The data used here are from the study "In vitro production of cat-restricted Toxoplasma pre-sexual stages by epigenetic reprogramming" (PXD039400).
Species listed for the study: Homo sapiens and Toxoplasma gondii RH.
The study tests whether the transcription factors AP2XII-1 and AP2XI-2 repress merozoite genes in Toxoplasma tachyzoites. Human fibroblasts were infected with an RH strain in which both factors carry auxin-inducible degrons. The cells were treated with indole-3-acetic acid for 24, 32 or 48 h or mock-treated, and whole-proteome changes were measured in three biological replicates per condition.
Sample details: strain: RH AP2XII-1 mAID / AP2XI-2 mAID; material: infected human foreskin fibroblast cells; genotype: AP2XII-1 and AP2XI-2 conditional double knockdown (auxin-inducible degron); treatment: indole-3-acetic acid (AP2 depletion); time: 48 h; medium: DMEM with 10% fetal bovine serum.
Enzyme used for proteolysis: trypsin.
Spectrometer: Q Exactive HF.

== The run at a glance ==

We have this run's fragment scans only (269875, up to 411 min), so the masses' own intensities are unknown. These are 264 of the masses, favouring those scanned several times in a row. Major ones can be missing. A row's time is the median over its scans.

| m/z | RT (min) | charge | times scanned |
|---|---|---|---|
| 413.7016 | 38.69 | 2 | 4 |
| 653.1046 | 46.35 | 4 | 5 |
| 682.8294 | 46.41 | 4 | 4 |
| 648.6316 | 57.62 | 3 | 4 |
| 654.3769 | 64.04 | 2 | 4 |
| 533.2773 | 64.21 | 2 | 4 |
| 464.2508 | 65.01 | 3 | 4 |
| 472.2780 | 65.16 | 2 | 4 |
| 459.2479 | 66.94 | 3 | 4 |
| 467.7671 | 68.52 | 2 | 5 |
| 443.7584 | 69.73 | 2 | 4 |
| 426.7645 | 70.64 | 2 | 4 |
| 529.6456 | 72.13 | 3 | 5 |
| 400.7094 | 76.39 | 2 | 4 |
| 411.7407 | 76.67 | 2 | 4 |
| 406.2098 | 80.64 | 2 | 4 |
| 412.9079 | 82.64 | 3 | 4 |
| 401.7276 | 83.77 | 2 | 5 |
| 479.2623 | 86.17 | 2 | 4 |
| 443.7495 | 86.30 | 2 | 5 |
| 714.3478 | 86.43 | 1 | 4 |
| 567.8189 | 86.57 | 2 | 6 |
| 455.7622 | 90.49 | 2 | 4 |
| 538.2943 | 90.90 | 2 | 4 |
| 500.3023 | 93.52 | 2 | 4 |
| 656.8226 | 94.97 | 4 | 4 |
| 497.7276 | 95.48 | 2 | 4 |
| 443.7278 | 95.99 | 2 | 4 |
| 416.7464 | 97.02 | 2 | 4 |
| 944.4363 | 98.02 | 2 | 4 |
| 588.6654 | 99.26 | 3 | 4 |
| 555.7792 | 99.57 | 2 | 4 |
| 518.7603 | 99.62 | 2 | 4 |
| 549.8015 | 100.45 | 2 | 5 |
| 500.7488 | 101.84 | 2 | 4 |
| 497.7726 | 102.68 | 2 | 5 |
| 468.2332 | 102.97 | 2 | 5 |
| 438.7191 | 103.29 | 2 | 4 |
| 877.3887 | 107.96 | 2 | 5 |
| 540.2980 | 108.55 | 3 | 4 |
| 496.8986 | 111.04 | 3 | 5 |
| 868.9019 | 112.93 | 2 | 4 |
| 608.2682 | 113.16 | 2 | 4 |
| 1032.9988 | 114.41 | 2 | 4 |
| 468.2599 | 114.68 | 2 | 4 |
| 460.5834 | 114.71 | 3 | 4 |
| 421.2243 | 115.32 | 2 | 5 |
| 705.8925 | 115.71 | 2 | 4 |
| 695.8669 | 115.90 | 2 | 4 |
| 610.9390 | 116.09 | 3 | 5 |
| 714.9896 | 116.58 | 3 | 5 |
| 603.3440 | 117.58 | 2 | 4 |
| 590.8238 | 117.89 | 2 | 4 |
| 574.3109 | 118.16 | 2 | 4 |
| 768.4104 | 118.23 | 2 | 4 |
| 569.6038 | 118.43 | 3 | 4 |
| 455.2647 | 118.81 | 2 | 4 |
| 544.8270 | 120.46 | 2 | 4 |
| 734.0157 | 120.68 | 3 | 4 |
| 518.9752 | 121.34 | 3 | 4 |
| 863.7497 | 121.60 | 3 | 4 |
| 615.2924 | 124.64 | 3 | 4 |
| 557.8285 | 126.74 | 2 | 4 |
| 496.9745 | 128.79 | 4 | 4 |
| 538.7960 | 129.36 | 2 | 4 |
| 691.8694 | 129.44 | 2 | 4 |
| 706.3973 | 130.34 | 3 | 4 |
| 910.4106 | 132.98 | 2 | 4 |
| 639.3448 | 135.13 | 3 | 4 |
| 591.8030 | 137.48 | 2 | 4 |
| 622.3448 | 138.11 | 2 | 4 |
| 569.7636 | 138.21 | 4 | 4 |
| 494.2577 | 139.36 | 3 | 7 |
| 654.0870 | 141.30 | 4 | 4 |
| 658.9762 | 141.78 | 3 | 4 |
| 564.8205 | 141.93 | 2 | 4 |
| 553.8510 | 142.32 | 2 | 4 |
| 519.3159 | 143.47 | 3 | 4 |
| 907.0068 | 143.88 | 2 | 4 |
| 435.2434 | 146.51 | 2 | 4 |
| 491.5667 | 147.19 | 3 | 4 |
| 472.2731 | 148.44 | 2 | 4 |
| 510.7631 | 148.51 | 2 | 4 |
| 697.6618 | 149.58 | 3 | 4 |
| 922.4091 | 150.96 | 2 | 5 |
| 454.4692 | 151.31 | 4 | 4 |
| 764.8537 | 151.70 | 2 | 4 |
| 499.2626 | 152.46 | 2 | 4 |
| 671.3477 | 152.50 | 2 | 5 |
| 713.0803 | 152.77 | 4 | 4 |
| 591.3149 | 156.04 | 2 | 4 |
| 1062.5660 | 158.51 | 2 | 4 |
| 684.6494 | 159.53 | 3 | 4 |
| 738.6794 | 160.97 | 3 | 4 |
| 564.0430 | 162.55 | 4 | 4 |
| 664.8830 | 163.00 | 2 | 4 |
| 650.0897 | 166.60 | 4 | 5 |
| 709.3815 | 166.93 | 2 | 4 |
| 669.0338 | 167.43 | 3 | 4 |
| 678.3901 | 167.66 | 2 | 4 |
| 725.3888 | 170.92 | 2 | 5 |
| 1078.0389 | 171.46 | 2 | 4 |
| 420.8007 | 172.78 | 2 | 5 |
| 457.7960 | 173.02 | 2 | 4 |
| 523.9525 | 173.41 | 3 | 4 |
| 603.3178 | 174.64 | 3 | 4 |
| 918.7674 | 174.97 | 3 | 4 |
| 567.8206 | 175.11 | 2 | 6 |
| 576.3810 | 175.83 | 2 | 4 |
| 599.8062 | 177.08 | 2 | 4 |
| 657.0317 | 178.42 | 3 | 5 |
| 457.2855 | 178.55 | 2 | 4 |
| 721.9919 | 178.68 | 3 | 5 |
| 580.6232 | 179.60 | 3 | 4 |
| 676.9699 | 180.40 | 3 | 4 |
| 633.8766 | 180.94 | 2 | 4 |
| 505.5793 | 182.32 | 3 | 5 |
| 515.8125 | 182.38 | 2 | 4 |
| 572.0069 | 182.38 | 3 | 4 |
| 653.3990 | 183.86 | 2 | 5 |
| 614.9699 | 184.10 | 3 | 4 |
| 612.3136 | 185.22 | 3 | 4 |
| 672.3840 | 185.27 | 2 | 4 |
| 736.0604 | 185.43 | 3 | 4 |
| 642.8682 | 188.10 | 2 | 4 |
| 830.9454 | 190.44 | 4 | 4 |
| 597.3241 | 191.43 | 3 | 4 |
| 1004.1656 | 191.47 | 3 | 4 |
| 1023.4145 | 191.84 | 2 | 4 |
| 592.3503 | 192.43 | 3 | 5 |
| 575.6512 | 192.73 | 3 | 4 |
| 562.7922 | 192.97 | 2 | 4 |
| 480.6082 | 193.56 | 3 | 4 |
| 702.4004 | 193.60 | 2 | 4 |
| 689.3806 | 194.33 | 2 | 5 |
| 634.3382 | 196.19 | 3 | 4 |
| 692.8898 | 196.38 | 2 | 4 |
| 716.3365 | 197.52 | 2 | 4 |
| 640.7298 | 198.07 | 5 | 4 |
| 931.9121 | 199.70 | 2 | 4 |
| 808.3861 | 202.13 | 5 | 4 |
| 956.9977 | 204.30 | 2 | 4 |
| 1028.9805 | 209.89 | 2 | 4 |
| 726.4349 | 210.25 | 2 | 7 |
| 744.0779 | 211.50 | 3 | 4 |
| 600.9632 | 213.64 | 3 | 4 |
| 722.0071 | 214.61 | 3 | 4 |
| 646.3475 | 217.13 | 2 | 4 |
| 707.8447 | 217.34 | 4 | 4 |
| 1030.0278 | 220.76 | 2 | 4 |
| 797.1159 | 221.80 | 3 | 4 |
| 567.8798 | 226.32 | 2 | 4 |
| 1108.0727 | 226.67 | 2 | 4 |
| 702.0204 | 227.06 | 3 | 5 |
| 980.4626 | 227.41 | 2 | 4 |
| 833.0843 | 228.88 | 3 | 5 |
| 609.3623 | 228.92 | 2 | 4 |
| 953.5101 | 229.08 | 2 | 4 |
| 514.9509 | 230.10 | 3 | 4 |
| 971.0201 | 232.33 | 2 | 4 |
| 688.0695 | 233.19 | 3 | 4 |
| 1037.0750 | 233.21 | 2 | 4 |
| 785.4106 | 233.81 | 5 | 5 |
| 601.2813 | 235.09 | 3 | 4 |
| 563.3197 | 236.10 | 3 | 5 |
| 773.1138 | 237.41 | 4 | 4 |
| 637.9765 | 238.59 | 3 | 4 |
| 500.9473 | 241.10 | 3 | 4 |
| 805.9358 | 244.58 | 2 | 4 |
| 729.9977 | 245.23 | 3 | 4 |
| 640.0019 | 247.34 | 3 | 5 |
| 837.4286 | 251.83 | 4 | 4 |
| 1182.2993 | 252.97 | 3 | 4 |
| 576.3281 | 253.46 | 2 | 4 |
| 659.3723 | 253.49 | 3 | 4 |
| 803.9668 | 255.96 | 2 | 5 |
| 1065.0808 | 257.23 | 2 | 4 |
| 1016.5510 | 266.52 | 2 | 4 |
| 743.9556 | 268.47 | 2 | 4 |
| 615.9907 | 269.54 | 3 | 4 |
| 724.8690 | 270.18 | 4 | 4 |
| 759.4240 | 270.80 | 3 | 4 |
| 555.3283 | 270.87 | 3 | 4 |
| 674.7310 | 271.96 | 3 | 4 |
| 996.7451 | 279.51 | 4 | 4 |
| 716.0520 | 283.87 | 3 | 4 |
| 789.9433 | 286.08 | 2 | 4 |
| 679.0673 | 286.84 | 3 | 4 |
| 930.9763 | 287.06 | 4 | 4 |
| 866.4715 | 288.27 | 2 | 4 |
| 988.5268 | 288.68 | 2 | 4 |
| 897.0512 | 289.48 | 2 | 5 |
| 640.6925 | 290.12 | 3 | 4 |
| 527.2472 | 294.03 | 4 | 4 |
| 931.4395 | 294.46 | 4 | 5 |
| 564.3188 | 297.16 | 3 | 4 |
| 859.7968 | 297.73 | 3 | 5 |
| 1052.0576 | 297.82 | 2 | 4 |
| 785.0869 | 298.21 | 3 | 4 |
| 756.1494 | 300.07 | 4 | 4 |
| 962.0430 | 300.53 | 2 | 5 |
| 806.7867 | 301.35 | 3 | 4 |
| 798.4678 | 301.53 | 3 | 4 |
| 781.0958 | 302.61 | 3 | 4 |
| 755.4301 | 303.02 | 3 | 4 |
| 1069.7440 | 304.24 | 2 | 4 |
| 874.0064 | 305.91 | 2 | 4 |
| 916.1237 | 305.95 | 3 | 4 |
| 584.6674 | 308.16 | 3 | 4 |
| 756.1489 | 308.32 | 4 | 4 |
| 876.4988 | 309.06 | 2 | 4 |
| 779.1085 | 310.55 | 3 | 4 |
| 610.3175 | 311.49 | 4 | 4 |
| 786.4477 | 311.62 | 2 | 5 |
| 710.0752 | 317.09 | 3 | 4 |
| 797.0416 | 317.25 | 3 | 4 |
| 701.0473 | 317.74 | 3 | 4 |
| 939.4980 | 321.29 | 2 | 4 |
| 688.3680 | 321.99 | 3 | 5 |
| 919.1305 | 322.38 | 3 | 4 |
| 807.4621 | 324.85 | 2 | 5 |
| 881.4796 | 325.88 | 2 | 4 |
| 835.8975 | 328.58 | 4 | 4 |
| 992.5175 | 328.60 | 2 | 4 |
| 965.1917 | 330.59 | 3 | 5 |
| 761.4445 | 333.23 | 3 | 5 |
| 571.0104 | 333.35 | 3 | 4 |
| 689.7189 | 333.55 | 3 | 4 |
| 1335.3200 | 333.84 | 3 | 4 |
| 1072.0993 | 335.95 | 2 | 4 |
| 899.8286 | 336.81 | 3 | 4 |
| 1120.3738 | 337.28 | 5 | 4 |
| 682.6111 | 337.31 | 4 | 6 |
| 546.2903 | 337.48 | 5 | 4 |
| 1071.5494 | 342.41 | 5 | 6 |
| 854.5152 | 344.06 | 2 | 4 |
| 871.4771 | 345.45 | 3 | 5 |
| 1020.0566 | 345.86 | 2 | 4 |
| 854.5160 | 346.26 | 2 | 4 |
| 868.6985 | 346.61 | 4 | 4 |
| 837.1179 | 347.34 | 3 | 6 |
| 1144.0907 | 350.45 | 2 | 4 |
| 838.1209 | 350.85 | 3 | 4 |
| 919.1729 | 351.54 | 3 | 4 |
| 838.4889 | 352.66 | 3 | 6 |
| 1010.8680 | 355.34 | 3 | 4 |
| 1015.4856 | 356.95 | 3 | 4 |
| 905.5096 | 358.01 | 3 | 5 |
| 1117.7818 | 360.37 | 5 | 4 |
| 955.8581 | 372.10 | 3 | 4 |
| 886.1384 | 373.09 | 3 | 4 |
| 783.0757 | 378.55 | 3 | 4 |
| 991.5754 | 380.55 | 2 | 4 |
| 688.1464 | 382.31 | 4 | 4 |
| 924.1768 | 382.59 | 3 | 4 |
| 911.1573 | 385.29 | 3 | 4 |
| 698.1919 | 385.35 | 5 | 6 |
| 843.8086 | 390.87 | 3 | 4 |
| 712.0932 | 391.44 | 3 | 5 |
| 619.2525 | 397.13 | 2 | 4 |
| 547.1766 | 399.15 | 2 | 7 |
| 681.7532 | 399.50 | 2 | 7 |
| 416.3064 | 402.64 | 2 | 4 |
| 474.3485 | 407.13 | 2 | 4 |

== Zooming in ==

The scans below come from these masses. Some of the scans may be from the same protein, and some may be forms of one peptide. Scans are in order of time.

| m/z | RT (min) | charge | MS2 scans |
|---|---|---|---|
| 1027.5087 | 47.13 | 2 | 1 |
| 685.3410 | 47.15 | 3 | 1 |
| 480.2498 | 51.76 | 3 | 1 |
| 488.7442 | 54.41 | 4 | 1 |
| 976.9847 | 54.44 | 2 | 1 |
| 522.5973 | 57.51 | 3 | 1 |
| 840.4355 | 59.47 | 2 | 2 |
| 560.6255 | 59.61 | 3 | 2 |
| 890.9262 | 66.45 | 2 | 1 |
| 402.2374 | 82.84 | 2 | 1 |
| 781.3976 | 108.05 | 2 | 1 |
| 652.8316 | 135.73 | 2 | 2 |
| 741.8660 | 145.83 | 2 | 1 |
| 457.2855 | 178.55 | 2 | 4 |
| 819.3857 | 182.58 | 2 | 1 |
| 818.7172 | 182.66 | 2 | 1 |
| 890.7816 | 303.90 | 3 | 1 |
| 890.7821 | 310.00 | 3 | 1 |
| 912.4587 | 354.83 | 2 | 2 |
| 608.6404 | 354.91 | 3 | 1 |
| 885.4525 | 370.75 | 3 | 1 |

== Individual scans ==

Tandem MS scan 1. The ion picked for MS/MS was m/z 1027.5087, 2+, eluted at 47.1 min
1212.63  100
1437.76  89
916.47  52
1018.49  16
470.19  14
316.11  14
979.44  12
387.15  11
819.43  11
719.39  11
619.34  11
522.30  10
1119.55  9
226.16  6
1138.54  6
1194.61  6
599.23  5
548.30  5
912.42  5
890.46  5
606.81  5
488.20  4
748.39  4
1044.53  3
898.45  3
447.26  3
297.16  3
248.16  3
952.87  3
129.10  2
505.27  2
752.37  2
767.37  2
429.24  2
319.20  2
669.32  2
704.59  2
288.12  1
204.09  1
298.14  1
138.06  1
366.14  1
Annotation: {"y2+": 248.16, "y3+": 319.20, "y4+": 447.26, "y5+": 548.30, "y6+": 619.34, "y7+": 748.39, "y8+": 819.43, "y9+": 916.47, "y10+": 1044.53, "y12+": 1212.63, "y12++": 606.81, "y14+": 1437.76, "y14++": 719.39, "b3+": 316.11, "b4+": 387.15, "b5+": 488.20, "b11+": 1138.54, "y1-H2O+": 129.10, "y4-H2O+": 429.24, "y9-H2O+": 898.45, "y12-H2O+": 1194.61, "b5-H2O+": 470.19, "b6-H2O+": 599.23, "a3+": 288.12, "precursor-H2O++": 1018.49, "int. PK": 226.16, "int. PAQ": 297.16, "int. PAE": 298.14, "int. PKPAQ": 522.30}
Call: (+42.01)-SDAATEPKPAQPAEATQATK (prob. 99%)

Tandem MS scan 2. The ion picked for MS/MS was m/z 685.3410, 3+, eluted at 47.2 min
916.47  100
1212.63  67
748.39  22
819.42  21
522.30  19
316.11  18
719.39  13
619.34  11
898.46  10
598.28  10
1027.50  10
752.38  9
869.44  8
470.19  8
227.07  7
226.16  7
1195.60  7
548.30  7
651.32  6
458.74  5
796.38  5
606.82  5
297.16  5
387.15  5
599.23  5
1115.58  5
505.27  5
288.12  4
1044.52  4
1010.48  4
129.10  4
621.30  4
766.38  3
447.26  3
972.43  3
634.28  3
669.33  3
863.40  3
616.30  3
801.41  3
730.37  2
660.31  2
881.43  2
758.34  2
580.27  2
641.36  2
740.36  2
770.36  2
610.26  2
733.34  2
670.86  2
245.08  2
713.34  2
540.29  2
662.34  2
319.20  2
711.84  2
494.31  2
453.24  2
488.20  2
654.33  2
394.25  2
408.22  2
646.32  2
Same neutral mass as scan 1, in a different charge state and at about the same time. The peaks in common include scan 1's y5+, y6+, y7+, y8+, y9+, y12+, y12++ and y14++.
Annotation: {"y3+": 319.20, "y4+": 447.26, "y5+": 548.30, "y6+": 619.34, "y7+": 748.39, "y8+": 819.42, "y9+": 916.47, "y9++": 458.74, "y11+": 1115.58, "y12+": 1212.63, "y12++": 606.82, "y13++": 670.86, "y14++": 719.39, "b2+": 245.08, "b3+": 316.11, "b4+": 387.15, "b5+": 488.20, "b10+": 1010.48, "y1-H2O+": 129.10, "y7-H2O+": 730.37, "y8-H2O+": 801.41, "y9-H2O+": 898.46, "y10-NH3+": 1027.50, "y12-NH3+": 1195.60, "y13-NH3++": 662.34, "b2-H2O+": 227.07, "b5-H2O+": 470.19, "b6-H2O+": 599.23, "a3+": 288.12, "int. PK": 226.16, "int. PAQ": 297.16, "int. PKPA": 394.25, "int. PKPAQ": 522.30, "int. PAEATQ": 598.28}
Call: (+42.01)-SDAATEPKPAQPAEATQATK (prob. 99%)

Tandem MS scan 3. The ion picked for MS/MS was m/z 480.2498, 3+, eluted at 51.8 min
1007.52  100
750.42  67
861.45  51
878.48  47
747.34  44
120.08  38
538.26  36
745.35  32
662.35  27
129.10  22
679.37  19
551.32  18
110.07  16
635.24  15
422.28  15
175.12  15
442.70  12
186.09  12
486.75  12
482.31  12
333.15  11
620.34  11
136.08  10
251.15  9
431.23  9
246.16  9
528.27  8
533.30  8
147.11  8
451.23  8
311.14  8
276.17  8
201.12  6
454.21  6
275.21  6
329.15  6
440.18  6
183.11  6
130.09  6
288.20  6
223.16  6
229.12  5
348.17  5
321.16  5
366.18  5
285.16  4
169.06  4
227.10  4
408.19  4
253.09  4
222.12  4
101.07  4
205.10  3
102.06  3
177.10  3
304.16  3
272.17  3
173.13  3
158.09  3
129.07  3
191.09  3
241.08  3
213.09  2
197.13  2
Annotation: {"y1+": 147.11, "y2+": 275.21, "y3+": 422.28, "y4+": 551.32, "y5+": 679.37, "y6+": 750.42, "y7+": 878.48, "y8+": 1007.52, "b2+": 205.10, "b3+": 333.15, "y1-H2O+": 129.10, "y1-NH3+": 130.09, "y4-H2O+": 533.30, "y5-NH3+": 662.35, "y7-NH3+": 861.45, "y7-NH3++": 431.23, "a2+": 177.10, "int. GQ-CO": 158.09, "int. GQ": 186.09, "int. VE-CO": 201.12, "int. VE": 229.12, "int. FK": 276.17, "int. GQV": 285.16, "int. EQA-H2O": 311.14, "int. EQA": 329.15, "immonium Q": 101.07, "immonium E": 102.06, "immonium F": 120.08}
Call: FGQVEQAQEFKK (prob. 99%)

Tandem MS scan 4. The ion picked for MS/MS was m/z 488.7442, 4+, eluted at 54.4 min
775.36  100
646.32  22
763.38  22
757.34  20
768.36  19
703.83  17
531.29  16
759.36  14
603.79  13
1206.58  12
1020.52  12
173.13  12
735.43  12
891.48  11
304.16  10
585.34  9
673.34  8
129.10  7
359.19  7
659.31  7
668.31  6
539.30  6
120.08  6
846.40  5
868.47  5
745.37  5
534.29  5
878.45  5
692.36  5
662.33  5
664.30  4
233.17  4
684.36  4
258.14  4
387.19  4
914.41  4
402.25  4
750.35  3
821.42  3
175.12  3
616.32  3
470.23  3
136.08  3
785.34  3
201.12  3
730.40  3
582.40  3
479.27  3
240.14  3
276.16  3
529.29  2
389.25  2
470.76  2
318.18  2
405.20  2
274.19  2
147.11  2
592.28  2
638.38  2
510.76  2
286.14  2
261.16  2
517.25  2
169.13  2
Annotation: {"y1+": 147.11, "y2+": 276.16, "y3+": 405.20, "y5+": 662.33, "y6+": 763.38, "y7+": 891.48, "y8+": 1020.52, "y8++": 510.76, "y10+": 1206.58, "y10++": 603.79, "y11++": 668.31, "y12++": 703.83, "y13++": 768.36, "y15++": 846.40, "b2+": 261.16, "b3+": 318.18, "y1-H2O+": 129.10, "y2-H2O+": 258.14, "y3-H2O+": 387.19, "y6-H2O+": 745.37, "y11-H2O++": 659.31, "y13-H2O++": 759.36, "b9-H2O+": 914.41, "a2+": 233.17, "int. GVE": 286.14, "int. EKT": 359.19, "immonium F": 120.08}
Call: IFGVEAEGEEKTEKEEK (prob. 99%)

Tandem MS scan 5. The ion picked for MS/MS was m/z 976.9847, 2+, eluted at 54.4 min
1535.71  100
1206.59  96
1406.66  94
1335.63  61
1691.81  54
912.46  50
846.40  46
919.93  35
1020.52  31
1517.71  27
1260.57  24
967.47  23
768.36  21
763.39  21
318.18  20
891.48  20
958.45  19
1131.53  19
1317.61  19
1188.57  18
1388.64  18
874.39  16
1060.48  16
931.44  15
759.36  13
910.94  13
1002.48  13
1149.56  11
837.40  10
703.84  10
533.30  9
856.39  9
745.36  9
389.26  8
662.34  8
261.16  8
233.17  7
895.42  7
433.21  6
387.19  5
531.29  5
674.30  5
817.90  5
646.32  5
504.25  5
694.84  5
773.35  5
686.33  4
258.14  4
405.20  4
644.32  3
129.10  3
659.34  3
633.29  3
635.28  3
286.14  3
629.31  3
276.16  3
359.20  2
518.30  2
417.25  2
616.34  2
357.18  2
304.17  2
Annotation: {"y2+": 276.16, "y3+": 405.20, "y4+": 533.30, "y5+": 662.34, "y6+": 763.39, "y7+": 891.48, "y8+": 1020.52, "y9+": 1149.56, "y10+": 1206.59, "y11+": 1335.63, "y12+": 1406.66, "y12++": 703.84, "y13+": 1535.71, "y13++": 768.36, "y14++": 817.90, "y15+": 1691.81, "y15++": 846.40, "y16++": 919.93, "b2+": 261.16, "b3+": 318.18, "b4+": 417.25, "y1-H2O+": 129.10, "y2-H2O+": 258.14, "y3-H2O+": 387.19, "y5-H2O+": 644.32, "y6-H2O+": 745.36, "y10-H2O+": 1188.57, "y11-H2O+": 1317.61, "y12-H2O+": 1388.64, "y12-H2O++": 694.84, "y13-H2O+": 1517.71, "y13-H2O++": 759.36, "y15-H2O++": 837.40, "y16-H2O++": 910.94, "a2+": 233.17, "a4+": 389.26, "precursor-H2O++": 967.47, "int. GVE": 286.14, "int. FGV": 304.17, "int. GVEA": 357.18, "int. EKT": 359.20, "int. FGVE": 433.21}
Call: IFGVEAEGEEKTEKEEK at M+1 (prob. 99%)

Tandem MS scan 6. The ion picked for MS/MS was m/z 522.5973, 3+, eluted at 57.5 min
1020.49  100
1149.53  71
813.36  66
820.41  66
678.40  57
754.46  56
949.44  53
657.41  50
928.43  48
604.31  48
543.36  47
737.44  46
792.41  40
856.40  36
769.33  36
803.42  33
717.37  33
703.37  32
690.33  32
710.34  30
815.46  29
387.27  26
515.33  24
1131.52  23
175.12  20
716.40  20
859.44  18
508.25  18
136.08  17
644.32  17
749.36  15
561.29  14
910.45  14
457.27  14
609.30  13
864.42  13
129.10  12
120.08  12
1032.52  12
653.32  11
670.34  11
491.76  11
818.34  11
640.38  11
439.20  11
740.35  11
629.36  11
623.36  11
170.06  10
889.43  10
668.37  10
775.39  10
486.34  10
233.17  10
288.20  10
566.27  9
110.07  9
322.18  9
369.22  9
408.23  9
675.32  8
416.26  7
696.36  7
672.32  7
Annotation: {"y7+": 820.41, "y8+": 949.44, "y9+": 1020.49, "y10+": 1149.53, "y12++": 653.32, "b13++": 710.34, "y1-H2O+": 129.10, "y10-H2O+": 1131.52, "y10-H2O++": 566.27, "y12-H2O++": 644.32, "a2+": 233.17, "immonium F": 120.08}
Call: IFGVEAEGEEKTEK (prob. 90%)
Likely also present: INM(+15.99)HSVDPNGVVLR (3+), giving y1+ 175.12, y2+ 288.20, y3+ 387.27, y4+ 486.34, y5+ 543.36, y6+ 657.41, y7+ 754.46, b7+ 813.36

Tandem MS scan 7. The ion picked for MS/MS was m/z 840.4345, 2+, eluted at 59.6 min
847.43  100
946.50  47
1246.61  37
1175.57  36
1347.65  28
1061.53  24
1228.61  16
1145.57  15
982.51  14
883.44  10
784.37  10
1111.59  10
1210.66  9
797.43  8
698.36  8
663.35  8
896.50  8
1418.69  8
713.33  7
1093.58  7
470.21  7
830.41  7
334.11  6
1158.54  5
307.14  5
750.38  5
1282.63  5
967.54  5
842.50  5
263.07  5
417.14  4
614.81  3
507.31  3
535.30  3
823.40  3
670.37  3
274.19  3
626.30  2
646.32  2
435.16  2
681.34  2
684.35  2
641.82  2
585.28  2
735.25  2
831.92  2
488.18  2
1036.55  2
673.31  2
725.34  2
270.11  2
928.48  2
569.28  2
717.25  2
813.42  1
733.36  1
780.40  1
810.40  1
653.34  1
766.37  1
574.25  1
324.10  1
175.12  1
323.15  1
Annotation: {"y2+": 307.14, "y3+": 470.21, "y4+": 569.28, "y5+": 626.30, "y6+": 713.33, "y7+": 784.37, "y8+": 883.44, "y9+": 982.51, "y10+": 1145.57, "y11+": 1282.63, "y11++": 641.82, "b5+": 535.30, "b6+": 698.36, "b7+": 797.43, "b8+": 896.50, "b9+": 967.54, "b11+": 1111.59, "b12+": 1210.66, "b6-NH3+": 681.34, "b7-NH3+": 780.40, "b11-H2O+": 1093.58, "a5+": 507.31, "a6+": 670.37, "precursor-NH3++": 831.92, "int. ANH": 323.15}
Call: IVANHYVVASGVYC(+57.02)K (prob. 99%)

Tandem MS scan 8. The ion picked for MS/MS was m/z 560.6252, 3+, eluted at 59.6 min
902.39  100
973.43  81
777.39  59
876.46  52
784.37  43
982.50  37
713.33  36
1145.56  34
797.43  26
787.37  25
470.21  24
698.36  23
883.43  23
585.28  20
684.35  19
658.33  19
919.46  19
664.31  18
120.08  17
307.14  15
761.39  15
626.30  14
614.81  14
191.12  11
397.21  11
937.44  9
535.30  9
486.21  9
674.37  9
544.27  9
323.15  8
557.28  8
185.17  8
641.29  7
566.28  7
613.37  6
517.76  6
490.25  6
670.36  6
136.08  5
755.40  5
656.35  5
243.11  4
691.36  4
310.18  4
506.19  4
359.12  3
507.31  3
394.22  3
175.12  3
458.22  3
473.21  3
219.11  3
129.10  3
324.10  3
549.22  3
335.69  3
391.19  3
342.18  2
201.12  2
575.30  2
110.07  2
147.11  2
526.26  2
Same neutral mass as scan 7, in a different charge state and at about the same time. The peaks in common include scan 7's y2+, y3+, y5+, y6+, y7+, y8+, y9+ and y10+.
Annotation: {"y1+": 147.11, "y2+": 307.14, "y3+": 470.21, "y5+": 626.30, "y6+": 713.33, "y7+": 784.37, "y8+": 883.43, "y9+": 982.50, "y10+": 1145.56, "b5+": 535.30, "b6+": 698.36, "b7+": 797.43, "y1-H2O+": 129.10, "a2+": 185.17, "a5+": 507.31, "a6+": 670.36, "int. ANH": 323.15, "int. ANHY": 486.21, "immonium H": 110.07, "immonium Y": 136.08}
Call: IVANHYVVASGVYC(+57.02)K (prob. 99%)
Likely also present: NQVLC(+57.02)LSER (2+), giving y1+ 175.12, b2+ 243.11, b3+ 342.18, y3+ 391.19, y5+ 664.31, y6+ 777.39, y7+ 876.46

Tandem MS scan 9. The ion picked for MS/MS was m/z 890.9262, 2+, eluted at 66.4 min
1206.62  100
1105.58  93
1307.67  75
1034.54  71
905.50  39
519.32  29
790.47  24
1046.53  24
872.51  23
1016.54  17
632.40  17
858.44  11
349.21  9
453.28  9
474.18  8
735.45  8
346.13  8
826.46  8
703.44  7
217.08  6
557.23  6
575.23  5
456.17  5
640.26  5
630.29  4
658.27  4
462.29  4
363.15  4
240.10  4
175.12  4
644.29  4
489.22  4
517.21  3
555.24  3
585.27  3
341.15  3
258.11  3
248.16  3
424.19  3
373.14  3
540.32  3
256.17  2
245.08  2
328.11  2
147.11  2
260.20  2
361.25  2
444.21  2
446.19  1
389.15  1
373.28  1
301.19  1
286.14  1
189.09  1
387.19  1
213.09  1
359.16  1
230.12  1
Annotation: {"y1+": 147.11, "y2+": 248.16, "y3+": 349.21, "y4+": 462.29, "y5+": 519.32, "y6+": 632.40, "y7+": 703.44, "y8+": 790.47, "y9+": 905.50, "y10+": 1034.54, "y11+": 1105.58, "y12+": 1206.62, "y13+": 1307.67, "b2+": 217.08, "b3+": 346.13, "b4+": 474.18, "b3-H2O+": 328.11, "b4-H2O+": 456.17, "b5-H2O+": 557.23, "b6-H2O+": 658.27, "a2+": 189.09, "a4+": 446.19, "int. QT": 230.12, "int. EQ-H2O": 240.10, "int. DE": 245.08, "int. EQ": 258.11, "int. EQT-H2O": 341.15, "int. EQT": 359.16, "int. DEQ": 373.14}
Call: TDEQTTAEDSALGLTTK (prob. 99%)

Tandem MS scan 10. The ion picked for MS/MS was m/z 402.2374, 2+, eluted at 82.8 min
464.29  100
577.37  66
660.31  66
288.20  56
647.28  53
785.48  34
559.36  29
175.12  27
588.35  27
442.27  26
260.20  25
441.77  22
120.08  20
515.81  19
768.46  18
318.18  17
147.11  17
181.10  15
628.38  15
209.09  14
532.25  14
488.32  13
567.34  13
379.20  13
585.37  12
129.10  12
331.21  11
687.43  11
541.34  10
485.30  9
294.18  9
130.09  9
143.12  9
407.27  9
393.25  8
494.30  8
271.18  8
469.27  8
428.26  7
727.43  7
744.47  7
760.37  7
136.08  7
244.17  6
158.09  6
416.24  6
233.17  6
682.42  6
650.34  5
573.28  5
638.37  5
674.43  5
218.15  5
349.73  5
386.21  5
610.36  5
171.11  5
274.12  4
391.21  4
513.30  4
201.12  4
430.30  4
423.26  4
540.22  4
Annotation: {"y1+": 147.11, "y2+": 260.20, "y3+": 407.27, "y4+": 464.29, "y5+": 577.37, "y6+": 674.43, "y1-H2O+": 129.10, "y1-NH3+": 130.09, "b2-H2O+": 209.09, "b4-H2O+": 379.20, "int. LGF": 318.18, "immonium F": 120.08}
Call: EPLGFIK (prob. 99%)

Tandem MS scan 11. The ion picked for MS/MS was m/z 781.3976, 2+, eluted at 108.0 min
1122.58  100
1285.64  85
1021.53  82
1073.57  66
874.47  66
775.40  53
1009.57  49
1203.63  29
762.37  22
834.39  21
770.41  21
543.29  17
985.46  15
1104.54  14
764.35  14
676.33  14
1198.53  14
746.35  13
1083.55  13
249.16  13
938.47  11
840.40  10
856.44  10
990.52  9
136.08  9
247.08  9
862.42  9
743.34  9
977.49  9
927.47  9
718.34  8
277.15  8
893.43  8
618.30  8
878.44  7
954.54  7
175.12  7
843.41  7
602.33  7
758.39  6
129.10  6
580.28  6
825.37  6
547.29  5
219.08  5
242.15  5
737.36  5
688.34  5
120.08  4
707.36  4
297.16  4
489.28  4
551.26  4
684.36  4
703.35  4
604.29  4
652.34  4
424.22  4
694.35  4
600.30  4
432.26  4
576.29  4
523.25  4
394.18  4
Annotation: {"y3+": 432.26, "y4+": 547.29, "y5+": 676.33, "y6+": 775.40, "y7+": 874.47, "y8+": 1021.53, "y9+": 1122.58, "y10+": 1285.64, "b2+": 277.15, "b5+": 688.34, "y1-H2O+": 129.10, "b4-H2O+": 523.25, "a2+": 249.16, "immonium F": 120.08, "immonium Y": 136.08}
Call: YLYTFVVEDREK (prob. 99%)

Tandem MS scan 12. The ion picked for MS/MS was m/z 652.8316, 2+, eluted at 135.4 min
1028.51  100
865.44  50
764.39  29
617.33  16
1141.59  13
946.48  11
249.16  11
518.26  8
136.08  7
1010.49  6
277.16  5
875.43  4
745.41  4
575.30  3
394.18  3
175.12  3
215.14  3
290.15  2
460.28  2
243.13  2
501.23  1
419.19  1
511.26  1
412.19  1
Compared with scan 11, the neutral mass is about 257.13 Da lighter. The peaks in common include scan 11's b2+. Moved by the same mass: that scan's y3+ to 175.12 (y1+ here), y4+ to 290.15 (y2+ here), y5+ to 419.19 (y3+ here), y6+ to 518.26 (y4+ here), y7+ to 617.33 (y5+ here).
Annotation: {"y1+": 175.12, "y2+": 290.15, "y3+": 419.19, "y4+": 518.26, "y5+": 617.33, "y6+": 764.39, "y7+": 865.44, "y8+": 1028.51, "y9+": 1141.59, "b2+": 277.16, "y4-NH3+": 501.23, "y8-H2O+": 1010.49, "a2+": 249.16, "int. YTF-H2O": 394.18, "int. YTF": 412.19, "int. YTFV": 511.26, "immonium Y": 136.08}
Call: YLYTFVVEDR (prob. 99%)
Likely also present: ELISNAVDALEK (2+), giving b2+ 243.13, y4+ 460.28, y5+ 575.30, y7+ 745.41, y9+ 946.48

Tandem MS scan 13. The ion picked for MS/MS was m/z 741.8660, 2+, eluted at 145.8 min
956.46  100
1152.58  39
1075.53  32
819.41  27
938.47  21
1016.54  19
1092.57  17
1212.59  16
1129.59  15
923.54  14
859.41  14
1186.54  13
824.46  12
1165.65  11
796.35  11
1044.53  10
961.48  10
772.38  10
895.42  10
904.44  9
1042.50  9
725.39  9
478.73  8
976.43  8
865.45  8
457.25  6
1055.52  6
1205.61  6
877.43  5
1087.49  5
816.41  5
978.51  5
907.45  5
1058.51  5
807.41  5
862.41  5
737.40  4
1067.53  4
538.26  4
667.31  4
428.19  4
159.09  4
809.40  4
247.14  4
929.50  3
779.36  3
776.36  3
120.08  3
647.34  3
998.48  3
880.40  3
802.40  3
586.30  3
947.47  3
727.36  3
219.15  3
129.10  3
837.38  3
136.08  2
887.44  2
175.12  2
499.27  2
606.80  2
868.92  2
Annotation: {"y1+": 175.12, "y4+": 457.25, "y5+": 586.30, "y7+": 859.41, "y8+": 956.46, "y8++": 478.73, "y10+": 1152.58, "b4+": 428.19, "immonium W": 159.09}
Call: SGWPVPSWEPNAR (prob. 90%)

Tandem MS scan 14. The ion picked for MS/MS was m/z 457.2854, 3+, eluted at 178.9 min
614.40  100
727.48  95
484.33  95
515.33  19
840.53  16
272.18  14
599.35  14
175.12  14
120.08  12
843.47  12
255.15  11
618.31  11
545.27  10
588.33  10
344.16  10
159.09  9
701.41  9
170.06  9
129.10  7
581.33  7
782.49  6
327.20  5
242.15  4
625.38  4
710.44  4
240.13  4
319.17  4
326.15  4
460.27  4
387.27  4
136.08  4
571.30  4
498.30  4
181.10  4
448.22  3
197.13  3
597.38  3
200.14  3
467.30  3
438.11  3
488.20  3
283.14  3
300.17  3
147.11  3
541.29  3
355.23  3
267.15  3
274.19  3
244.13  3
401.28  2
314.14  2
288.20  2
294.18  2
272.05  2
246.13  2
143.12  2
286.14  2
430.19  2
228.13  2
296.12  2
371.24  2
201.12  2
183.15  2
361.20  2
Annotation: -
Call: no reliable match

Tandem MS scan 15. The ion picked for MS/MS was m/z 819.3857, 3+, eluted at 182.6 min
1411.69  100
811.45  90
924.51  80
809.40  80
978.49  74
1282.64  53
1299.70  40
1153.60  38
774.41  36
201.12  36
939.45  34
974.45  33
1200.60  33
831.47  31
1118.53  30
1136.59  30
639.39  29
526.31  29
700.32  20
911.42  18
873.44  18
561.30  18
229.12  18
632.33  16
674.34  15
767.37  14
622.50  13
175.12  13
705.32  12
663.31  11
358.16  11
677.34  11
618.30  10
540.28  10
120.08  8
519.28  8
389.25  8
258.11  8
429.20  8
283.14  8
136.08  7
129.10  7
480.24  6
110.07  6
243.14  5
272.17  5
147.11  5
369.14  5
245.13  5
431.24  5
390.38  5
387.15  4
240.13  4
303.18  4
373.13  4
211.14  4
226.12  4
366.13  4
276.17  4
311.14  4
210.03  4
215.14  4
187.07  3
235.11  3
Annotation: {"y1+": 175.12, "y2+": 276.17, "y3+": 389.25, "y4+": 526.31, "y5+": 639.39, "y7+": 811.45, "y8+": 924.51, "y10+": 1153.60, "y11+": 1282.64, "y12+": 1411.69, "b2+": 229.12, "b3+": 358.16, "b4+": 429.20, "y10-NH3+": 1136.59, "a2+": 201.12, "int. AD": 187.07, "int. LT": 215.14, "int. LE": 243.14, "int. ADA": 258.11, "int. EEN": 373.13, "int. EADA": 387.15, "immonium H": 110.07}
Call: DLEADAADLEEENDIGDIHLTR at M+2 (prob. 99%)

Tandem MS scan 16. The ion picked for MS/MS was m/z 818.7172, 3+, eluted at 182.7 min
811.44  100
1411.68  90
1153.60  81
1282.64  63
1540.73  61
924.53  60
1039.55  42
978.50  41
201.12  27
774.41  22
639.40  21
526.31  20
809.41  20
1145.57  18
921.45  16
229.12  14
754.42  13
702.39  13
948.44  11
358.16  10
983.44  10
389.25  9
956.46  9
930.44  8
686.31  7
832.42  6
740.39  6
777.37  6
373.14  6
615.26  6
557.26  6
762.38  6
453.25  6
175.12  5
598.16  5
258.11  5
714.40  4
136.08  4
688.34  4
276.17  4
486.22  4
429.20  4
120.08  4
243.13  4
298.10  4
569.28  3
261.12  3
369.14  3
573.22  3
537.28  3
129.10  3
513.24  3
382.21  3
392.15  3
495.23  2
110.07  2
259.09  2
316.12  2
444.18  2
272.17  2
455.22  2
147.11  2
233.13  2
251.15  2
Annotation: {"y1+": 175.12, "y2+": 276.17, "y3+": 389.25, "y4+": 526.31, "y5+": 639.40, "y6+": 754.42, "y7+": 811.44, "y8+": 924.53, "y9+": 1039.55, "y10+": 1153.60, "y11+": 1282.64, "y12+": 1411.68, "y13+": 1540.73, "b2+": 229.12, "b3+": 358.16, "b4+": 429.20, "b6+": 615.26, "b7+": 686.31, "a2+": 201.12, "int. LE": 243.13, "int. IH": 251.15, "int. ADA": 258.11, "int. EE": 259.09, "int. EAD-H2O": 298.10, "int. EAD": 316.12, "int. EEN": 373.14, "immonium H": 110.07}
Call: DLEADAADLEEENDIGDIHLTR (prob. 99%)

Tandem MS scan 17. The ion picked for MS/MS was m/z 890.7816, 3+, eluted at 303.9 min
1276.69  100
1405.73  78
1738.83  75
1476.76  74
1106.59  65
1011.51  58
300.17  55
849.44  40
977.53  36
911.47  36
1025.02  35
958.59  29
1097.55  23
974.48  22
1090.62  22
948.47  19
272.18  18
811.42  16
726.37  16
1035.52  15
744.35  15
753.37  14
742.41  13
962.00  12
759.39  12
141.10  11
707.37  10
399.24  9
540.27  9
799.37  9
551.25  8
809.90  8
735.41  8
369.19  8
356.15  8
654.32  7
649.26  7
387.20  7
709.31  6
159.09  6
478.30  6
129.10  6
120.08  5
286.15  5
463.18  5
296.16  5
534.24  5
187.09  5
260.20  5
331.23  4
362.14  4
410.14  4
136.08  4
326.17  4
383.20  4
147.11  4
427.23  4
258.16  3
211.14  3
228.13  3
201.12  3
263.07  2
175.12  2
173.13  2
Annotation: {"y1+": 147.11, "y2+": 260.20, "y3+": 331.23, "y4+": 478.30, "y6+": 735.41, "y7+": 849.44, "y8+": 977.53, "y9+": 1090.62, "y11+": 1276.69, "y12+": 1405.73, "y13+": 1476.76, "b2+": 300.17, "b3+": 399.24, "y1-H2O+": 129.10, "a2+": 272.18, "int. TV-CO": 173.13, "int. TV": 201.12, "int. WV-CO": 258.16, "int. M(+15.99)D": 263.07, "int. WV": 286.15, "int. VM(+15.99)D": 362.14, "int. VWT-H2O": 369.19, "int. VWT": 387.20, "int. M(+15.99)DF": 410.14, "int. TVM(+15.99)D": 463.18, "int. WTVM(+15.99)": 534.24, "immonium F": 120.08, "immonium W": 159.09}
Call: IWVWTVM(+15.99)DFAEGELKNEQFALK (prob. 98%)

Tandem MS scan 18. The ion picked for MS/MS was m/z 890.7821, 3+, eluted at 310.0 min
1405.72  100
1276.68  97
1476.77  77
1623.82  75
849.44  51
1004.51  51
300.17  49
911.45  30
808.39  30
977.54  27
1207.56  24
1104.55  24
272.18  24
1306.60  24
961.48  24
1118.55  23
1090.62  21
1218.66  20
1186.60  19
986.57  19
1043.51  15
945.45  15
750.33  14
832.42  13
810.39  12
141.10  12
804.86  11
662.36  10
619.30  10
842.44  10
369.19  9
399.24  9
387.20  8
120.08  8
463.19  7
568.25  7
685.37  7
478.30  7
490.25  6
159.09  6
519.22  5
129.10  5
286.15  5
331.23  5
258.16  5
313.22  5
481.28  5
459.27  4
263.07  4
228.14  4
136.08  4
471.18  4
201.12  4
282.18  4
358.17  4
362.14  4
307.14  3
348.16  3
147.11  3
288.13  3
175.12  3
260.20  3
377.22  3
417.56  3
Same precursor as scan 17, but 6 min later. The peaks in common include scan 17's y3+, y4+, y7+, y8+, y9+, y11+, y12+ and y13+.
Annotation: {"y1+": 147.11, "y2+": 260.20, "y3+": 331.23, "y4+": 478.30, "y7+": 849.44, "y8+": 977.54, "y9+": 1090.62, "y11+": 1276.68, "y12+": 1405.72, "y13+": 1476.77, "y14+": 1623.82, "y18++": 1043.51, "b2+": 300.17, "b3+": 399.24, "b15++": 911.45, "y1-H2O+": 129.10, "y3-H2O+": 313.22, "y7-NH3+": 832.42, "a2+": 272.18, "int. TV": 201.12, "int. WV-CO": 258.16, "int. M(+15.99)D": 263.07, "int. WV": 286.15, "int. WT": 288.13, "int. VM(+15.99)D": 362.14, "int. VWT-H2O": 369.19, "int. VWT": 387.20, "int. NEQF": 519.22, "immonium F": 120.08, "immonium W": 159.09}
Call: IWVWTVM(+15.99)DFAEGELKNEQFALK (prob. 99%)

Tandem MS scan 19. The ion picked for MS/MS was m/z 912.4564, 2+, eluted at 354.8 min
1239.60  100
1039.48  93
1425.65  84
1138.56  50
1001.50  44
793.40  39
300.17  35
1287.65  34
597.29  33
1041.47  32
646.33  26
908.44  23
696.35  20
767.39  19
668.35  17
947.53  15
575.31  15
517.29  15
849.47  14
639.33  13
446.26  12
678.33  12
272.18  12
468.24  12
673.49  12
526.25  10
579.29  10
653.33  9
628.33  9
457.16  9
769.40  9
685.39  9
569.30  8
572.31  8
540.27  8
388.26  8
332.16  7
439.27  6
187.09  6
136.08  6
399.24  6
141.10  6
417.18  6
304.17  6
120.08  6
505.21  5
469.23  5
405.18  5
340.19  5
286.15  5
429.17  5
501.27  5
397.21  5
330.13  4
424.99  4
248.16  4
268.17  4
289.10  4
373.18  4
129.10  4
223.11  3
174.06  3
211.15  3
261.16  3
Annotation: {"y4+": 446.26, "y5+": 575.31, "y6+": 646.33, "y7+": 793.40, "y7++": 397.21, "y8+": 908.44, "y9+": 1039.48, "y10+": 1138.56, "y11+": 1239.60, "y12+": 1425.65, "b2+": 300.17, "b3+": 399.24, "y1-H2O+": 129.10, "y6-H2O+": 628.33, "b5-H2O+": 668.35, "a2+": 272.18, "int. WV": 286.15, "int. FAEG": 405.18, "immonium F": 120.08}
Call: IWVWTVMDFAEGELK (prob. 99%)

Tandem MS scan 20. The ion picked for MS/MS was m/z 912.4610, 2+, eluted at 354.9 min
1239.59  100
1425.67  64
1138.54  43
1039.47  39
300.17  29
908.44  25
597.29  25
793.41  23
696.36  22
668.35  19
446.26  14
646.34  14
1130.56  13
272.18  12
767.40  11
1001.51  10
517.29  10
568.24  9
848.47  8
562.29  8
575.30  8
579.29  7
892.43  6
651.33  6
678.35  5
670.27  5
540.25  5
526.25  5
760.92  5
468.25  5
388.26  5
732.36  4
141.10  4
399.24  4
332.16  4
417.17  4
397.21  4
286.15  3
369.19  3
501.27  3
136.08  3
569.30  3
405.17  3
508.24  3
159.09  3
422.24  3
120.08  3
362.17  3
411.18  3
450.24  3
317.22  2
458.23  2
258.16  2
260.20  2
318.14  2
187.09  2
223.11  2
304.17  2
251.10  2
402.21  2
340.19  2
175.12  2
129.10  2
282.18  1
Same precursor as scan 19 and at about the same time. Recurring here: scan 19's y6+, y7+, y7++, y8+, y9+, y10+, y11+ and y12+.
Annotation: {"y2+": 260.20, "y4+": 446.26, "y5+": 575.30, "y6+": 646.34, "y7+": 793.41, "y7++": 397.21, "y8+": 908.44, "y9+": 1039.47, "y10+": 1138.54, "y11+": 1239.59, "y12+": 1425.67, "b2+": 300.17, "b3+": 399.24, "y1-H2O+": 129.10, "b5-H2O+": 668.35, "a2+": 272.18, "int. WV-CO": 258.16, "int. WV": 286.15, "immonium F": 120.08, "immonium W": 159.09}
Call: IWVWTVMDFAEGELK (prob. 99%)

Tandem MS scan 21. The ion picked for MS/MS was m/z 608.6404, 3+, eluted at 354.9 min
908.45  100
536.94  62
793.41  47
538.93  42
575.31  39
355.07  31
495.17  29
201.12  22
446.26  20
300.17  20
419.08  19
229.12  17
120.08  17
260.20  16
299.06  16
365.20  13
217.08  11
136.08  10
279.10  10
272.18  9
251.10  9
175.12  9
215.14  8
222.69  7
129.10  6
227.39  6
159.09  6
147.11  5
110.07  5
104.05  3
The same neutral mass as scan 19, at another charge and at about the same time. Recurring here: that scan's b2+, y4+, y5+, y7+ and y8+.
Annotation: {"y1+": 147.11, "y2+": 260.20, "y4+": 446.26, "y5+": 575.31, "y7+": 793.41, "y8+": 908.45, "b2+": 300.17, "y1-H2O+": 129.10, "a2+": 272.18, "int. TV": 201.12, "immonium M": 104.05, "immonium F": 120.08, "immonium W": 159.09}
Call: IWVWTVMDFAEGELK (prob. 99%)

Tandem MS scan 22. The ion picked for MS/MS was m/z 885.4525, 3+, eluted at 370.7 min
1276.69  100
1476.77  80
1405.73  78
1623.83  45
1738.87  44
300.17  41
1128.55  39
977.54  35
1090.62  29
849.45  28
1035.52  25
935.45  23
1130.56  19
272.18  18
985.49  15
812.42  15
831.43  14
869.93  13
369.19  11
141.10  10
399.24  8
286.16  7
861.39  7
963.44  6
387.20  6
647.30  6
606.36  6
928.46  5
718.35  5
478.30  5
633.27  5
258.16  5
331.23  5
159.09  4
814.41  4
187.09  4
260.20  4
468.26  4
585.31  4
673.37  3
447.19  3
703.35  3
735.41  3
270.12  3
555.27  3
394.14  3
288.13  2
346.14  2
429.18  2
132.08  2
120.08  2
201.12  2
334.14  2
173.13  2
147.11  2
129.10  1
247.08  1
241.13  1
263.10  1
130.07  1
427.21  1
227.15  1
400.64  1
Against scan 17, the neutral mass is about 15.99 Da lighter. Shared peaks include scan 17's y4+, y6+, y7+, y8+, y9+, y11+, y12+ and y13+.
Annotation: {"y1+": 147.11, "y2+": 260.20, "y3+": 331.23, "y4+": 478.30, "y5+": 606.36, "y6+": 735.41, "y7+": 849.45, "y8+": 977.54, "y9+": 1090.62, "y11+": 1276.69, "y12+": 1405.73, "y13+": 1476.77, "y14+": 1623.83, "y14++": 812.42, "y15+": 1738.87, "y15++": 869.93, "y16++": 935.45, "y18++": 1035.52, "y19++": 1128.55, "b2+": 300.17, "b3+": 399.24, "b4+": 585.31, "y1-H2O+": 129.10, "y7-H2O+": 831.43, "a2+": 272.18, "int. TV-CO": 173.13, "int. TV": 201.12, "int. MD": 247.08, "int. WV-CO": 258.16, "int. DF": 263.10, "int. WT-H2O": 270.12, "int. WV": 286.16, "int. WT": 288.13, "int. DFA": 334.14, "int. VMD": 346.14, "int. VWT-H2O": 369.19, "int. VWT": 387.20, "int. MDF": 394.14, "int. TVMD": 447.19, "immonium F": 120.08, "immonium W": 159.09}
Call: IWVWTVMDFAEGELKNEQFALK (prob. 99%)

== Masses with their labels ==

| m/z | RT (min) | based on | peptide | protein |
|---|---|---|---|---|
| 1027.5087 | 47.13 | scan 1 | (+42.01)-SDAATEPKPAQPAEATQATK | Putative ran binding family protein 1 (A0A0F7UTQ6) |
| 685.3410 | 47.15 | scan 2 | (+42.01)-SDAATEPKPAQPAEATQATK | Putative ran binding family protein 1 (A0A0F7UTQ6) |
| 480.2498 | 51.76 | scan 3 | FGQVEQAQEFKK | Putative ran binding family protein 1 (A0A0F7UTQ6) |
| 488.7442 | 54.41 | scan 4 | IFGVEAEGEEKTEKEEK | Putative ran binding family protein 1 (A0A0F7UTQ6) |
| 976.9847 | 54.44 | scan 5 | IFGVEAEGEEKTEKEEK at M+1 | Putative ran binding family protein 1 (A0A0F7UTQ6) |
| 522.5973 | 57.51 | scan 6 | IFGVEAEGEEKTEK | Putative ran binding family protein 1 (A0A0F7UTQ6) |
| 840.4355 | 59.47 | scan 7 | IVANHYVVASGVYC(+57.02)K | Putative ran binding family protein 1 (A0A0F7UTQ6) |
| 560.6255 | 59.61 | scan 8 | IVANHYVVASGVYC(+57.02)K | Putative ran binding family protein 1 (A0A0F7UTQ6) |
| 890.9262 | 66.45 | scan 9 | TDEQTTAEDSALGLTTK | Uncharacterized protein (B6KH60) |
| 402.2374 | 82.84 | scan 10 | EPLGFIK | SYPL1 (or a close relative) |
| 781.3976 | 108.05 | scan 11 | YLYTFVVEDREK | 60S ribosomal protein L38 (B9PGY7) |
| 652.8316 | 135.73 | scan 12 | YLYTFVVEDR | 60S ribosomal protein L38 (B9PGY7) |
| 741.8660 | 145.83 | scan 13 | SGWPVPSWEPNAR | Uncharacterized protein (B6KH60) |
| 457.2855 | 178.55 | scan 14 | unlabelled | - |
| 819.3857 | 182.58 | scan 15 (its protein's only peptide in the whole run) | DLEADAADLEEENDIGDIHLTR at M+2 | Maf1 regulator (B6KH35) (rests on one peptide) |
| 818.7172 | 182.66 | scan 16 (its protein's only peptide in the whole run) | DLEADAADLEEENDIGDIHLTR | Maf1 regulator (B6KH35) (rests on one peptide) |
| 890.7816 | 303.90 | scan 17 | IWVWTVM(+15.99)DFAEGELKNEQFALK | Putative ran binding family protein 1 (A0A0F7UTQ6) |
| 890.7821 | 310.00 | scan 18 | IWVWTVM(+15.99)DFAEGELKNEQFALK | Putative ran binding family protein 1 (A0A0F7UTQ6) |
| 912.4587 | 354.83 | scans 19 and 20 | IWVWTVMDFAEGELK | Putative ran binding family protein 1 (A0A0F7UTQ6) |
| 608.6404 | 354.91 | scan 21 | IWVWTVMDFAEGELK | Putative ran binding family protein 1 (A0A0F7UTQ6) |
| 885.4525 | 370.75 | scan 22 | IWVWTVMDFAEGELKNEQFALK | Putative ran binding family protein 1 (A0A0F7UTQ6) |

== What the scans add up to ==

- Scans 1, 2, 3, 4, 5, 6, 7, 8, 17, 18, 19, 20, 21 and 22: 7 peptides of Putative ran binding family protein 1 (BN1205_014550, A0A0F7UTQ6, Toxoplasma gondii). These scans cover residues 2-21, 114-128, 138-171 and 183-199 of its 212 residues.
- Scans 9 and 13: 2 peptides of Uncharacterized protein (BN1205_003420, B6KH60, Toxoplasma gondii). These scans cover residues 62-78 and 228-240 of its 247 residues.
- Scans 11 and 12: 2 peptides of 60S ribosomal protein L38 (BN1205_024500, B9PGY7, Toxoplasma gondii). These scans cover residues 52-63 of its 84 residues.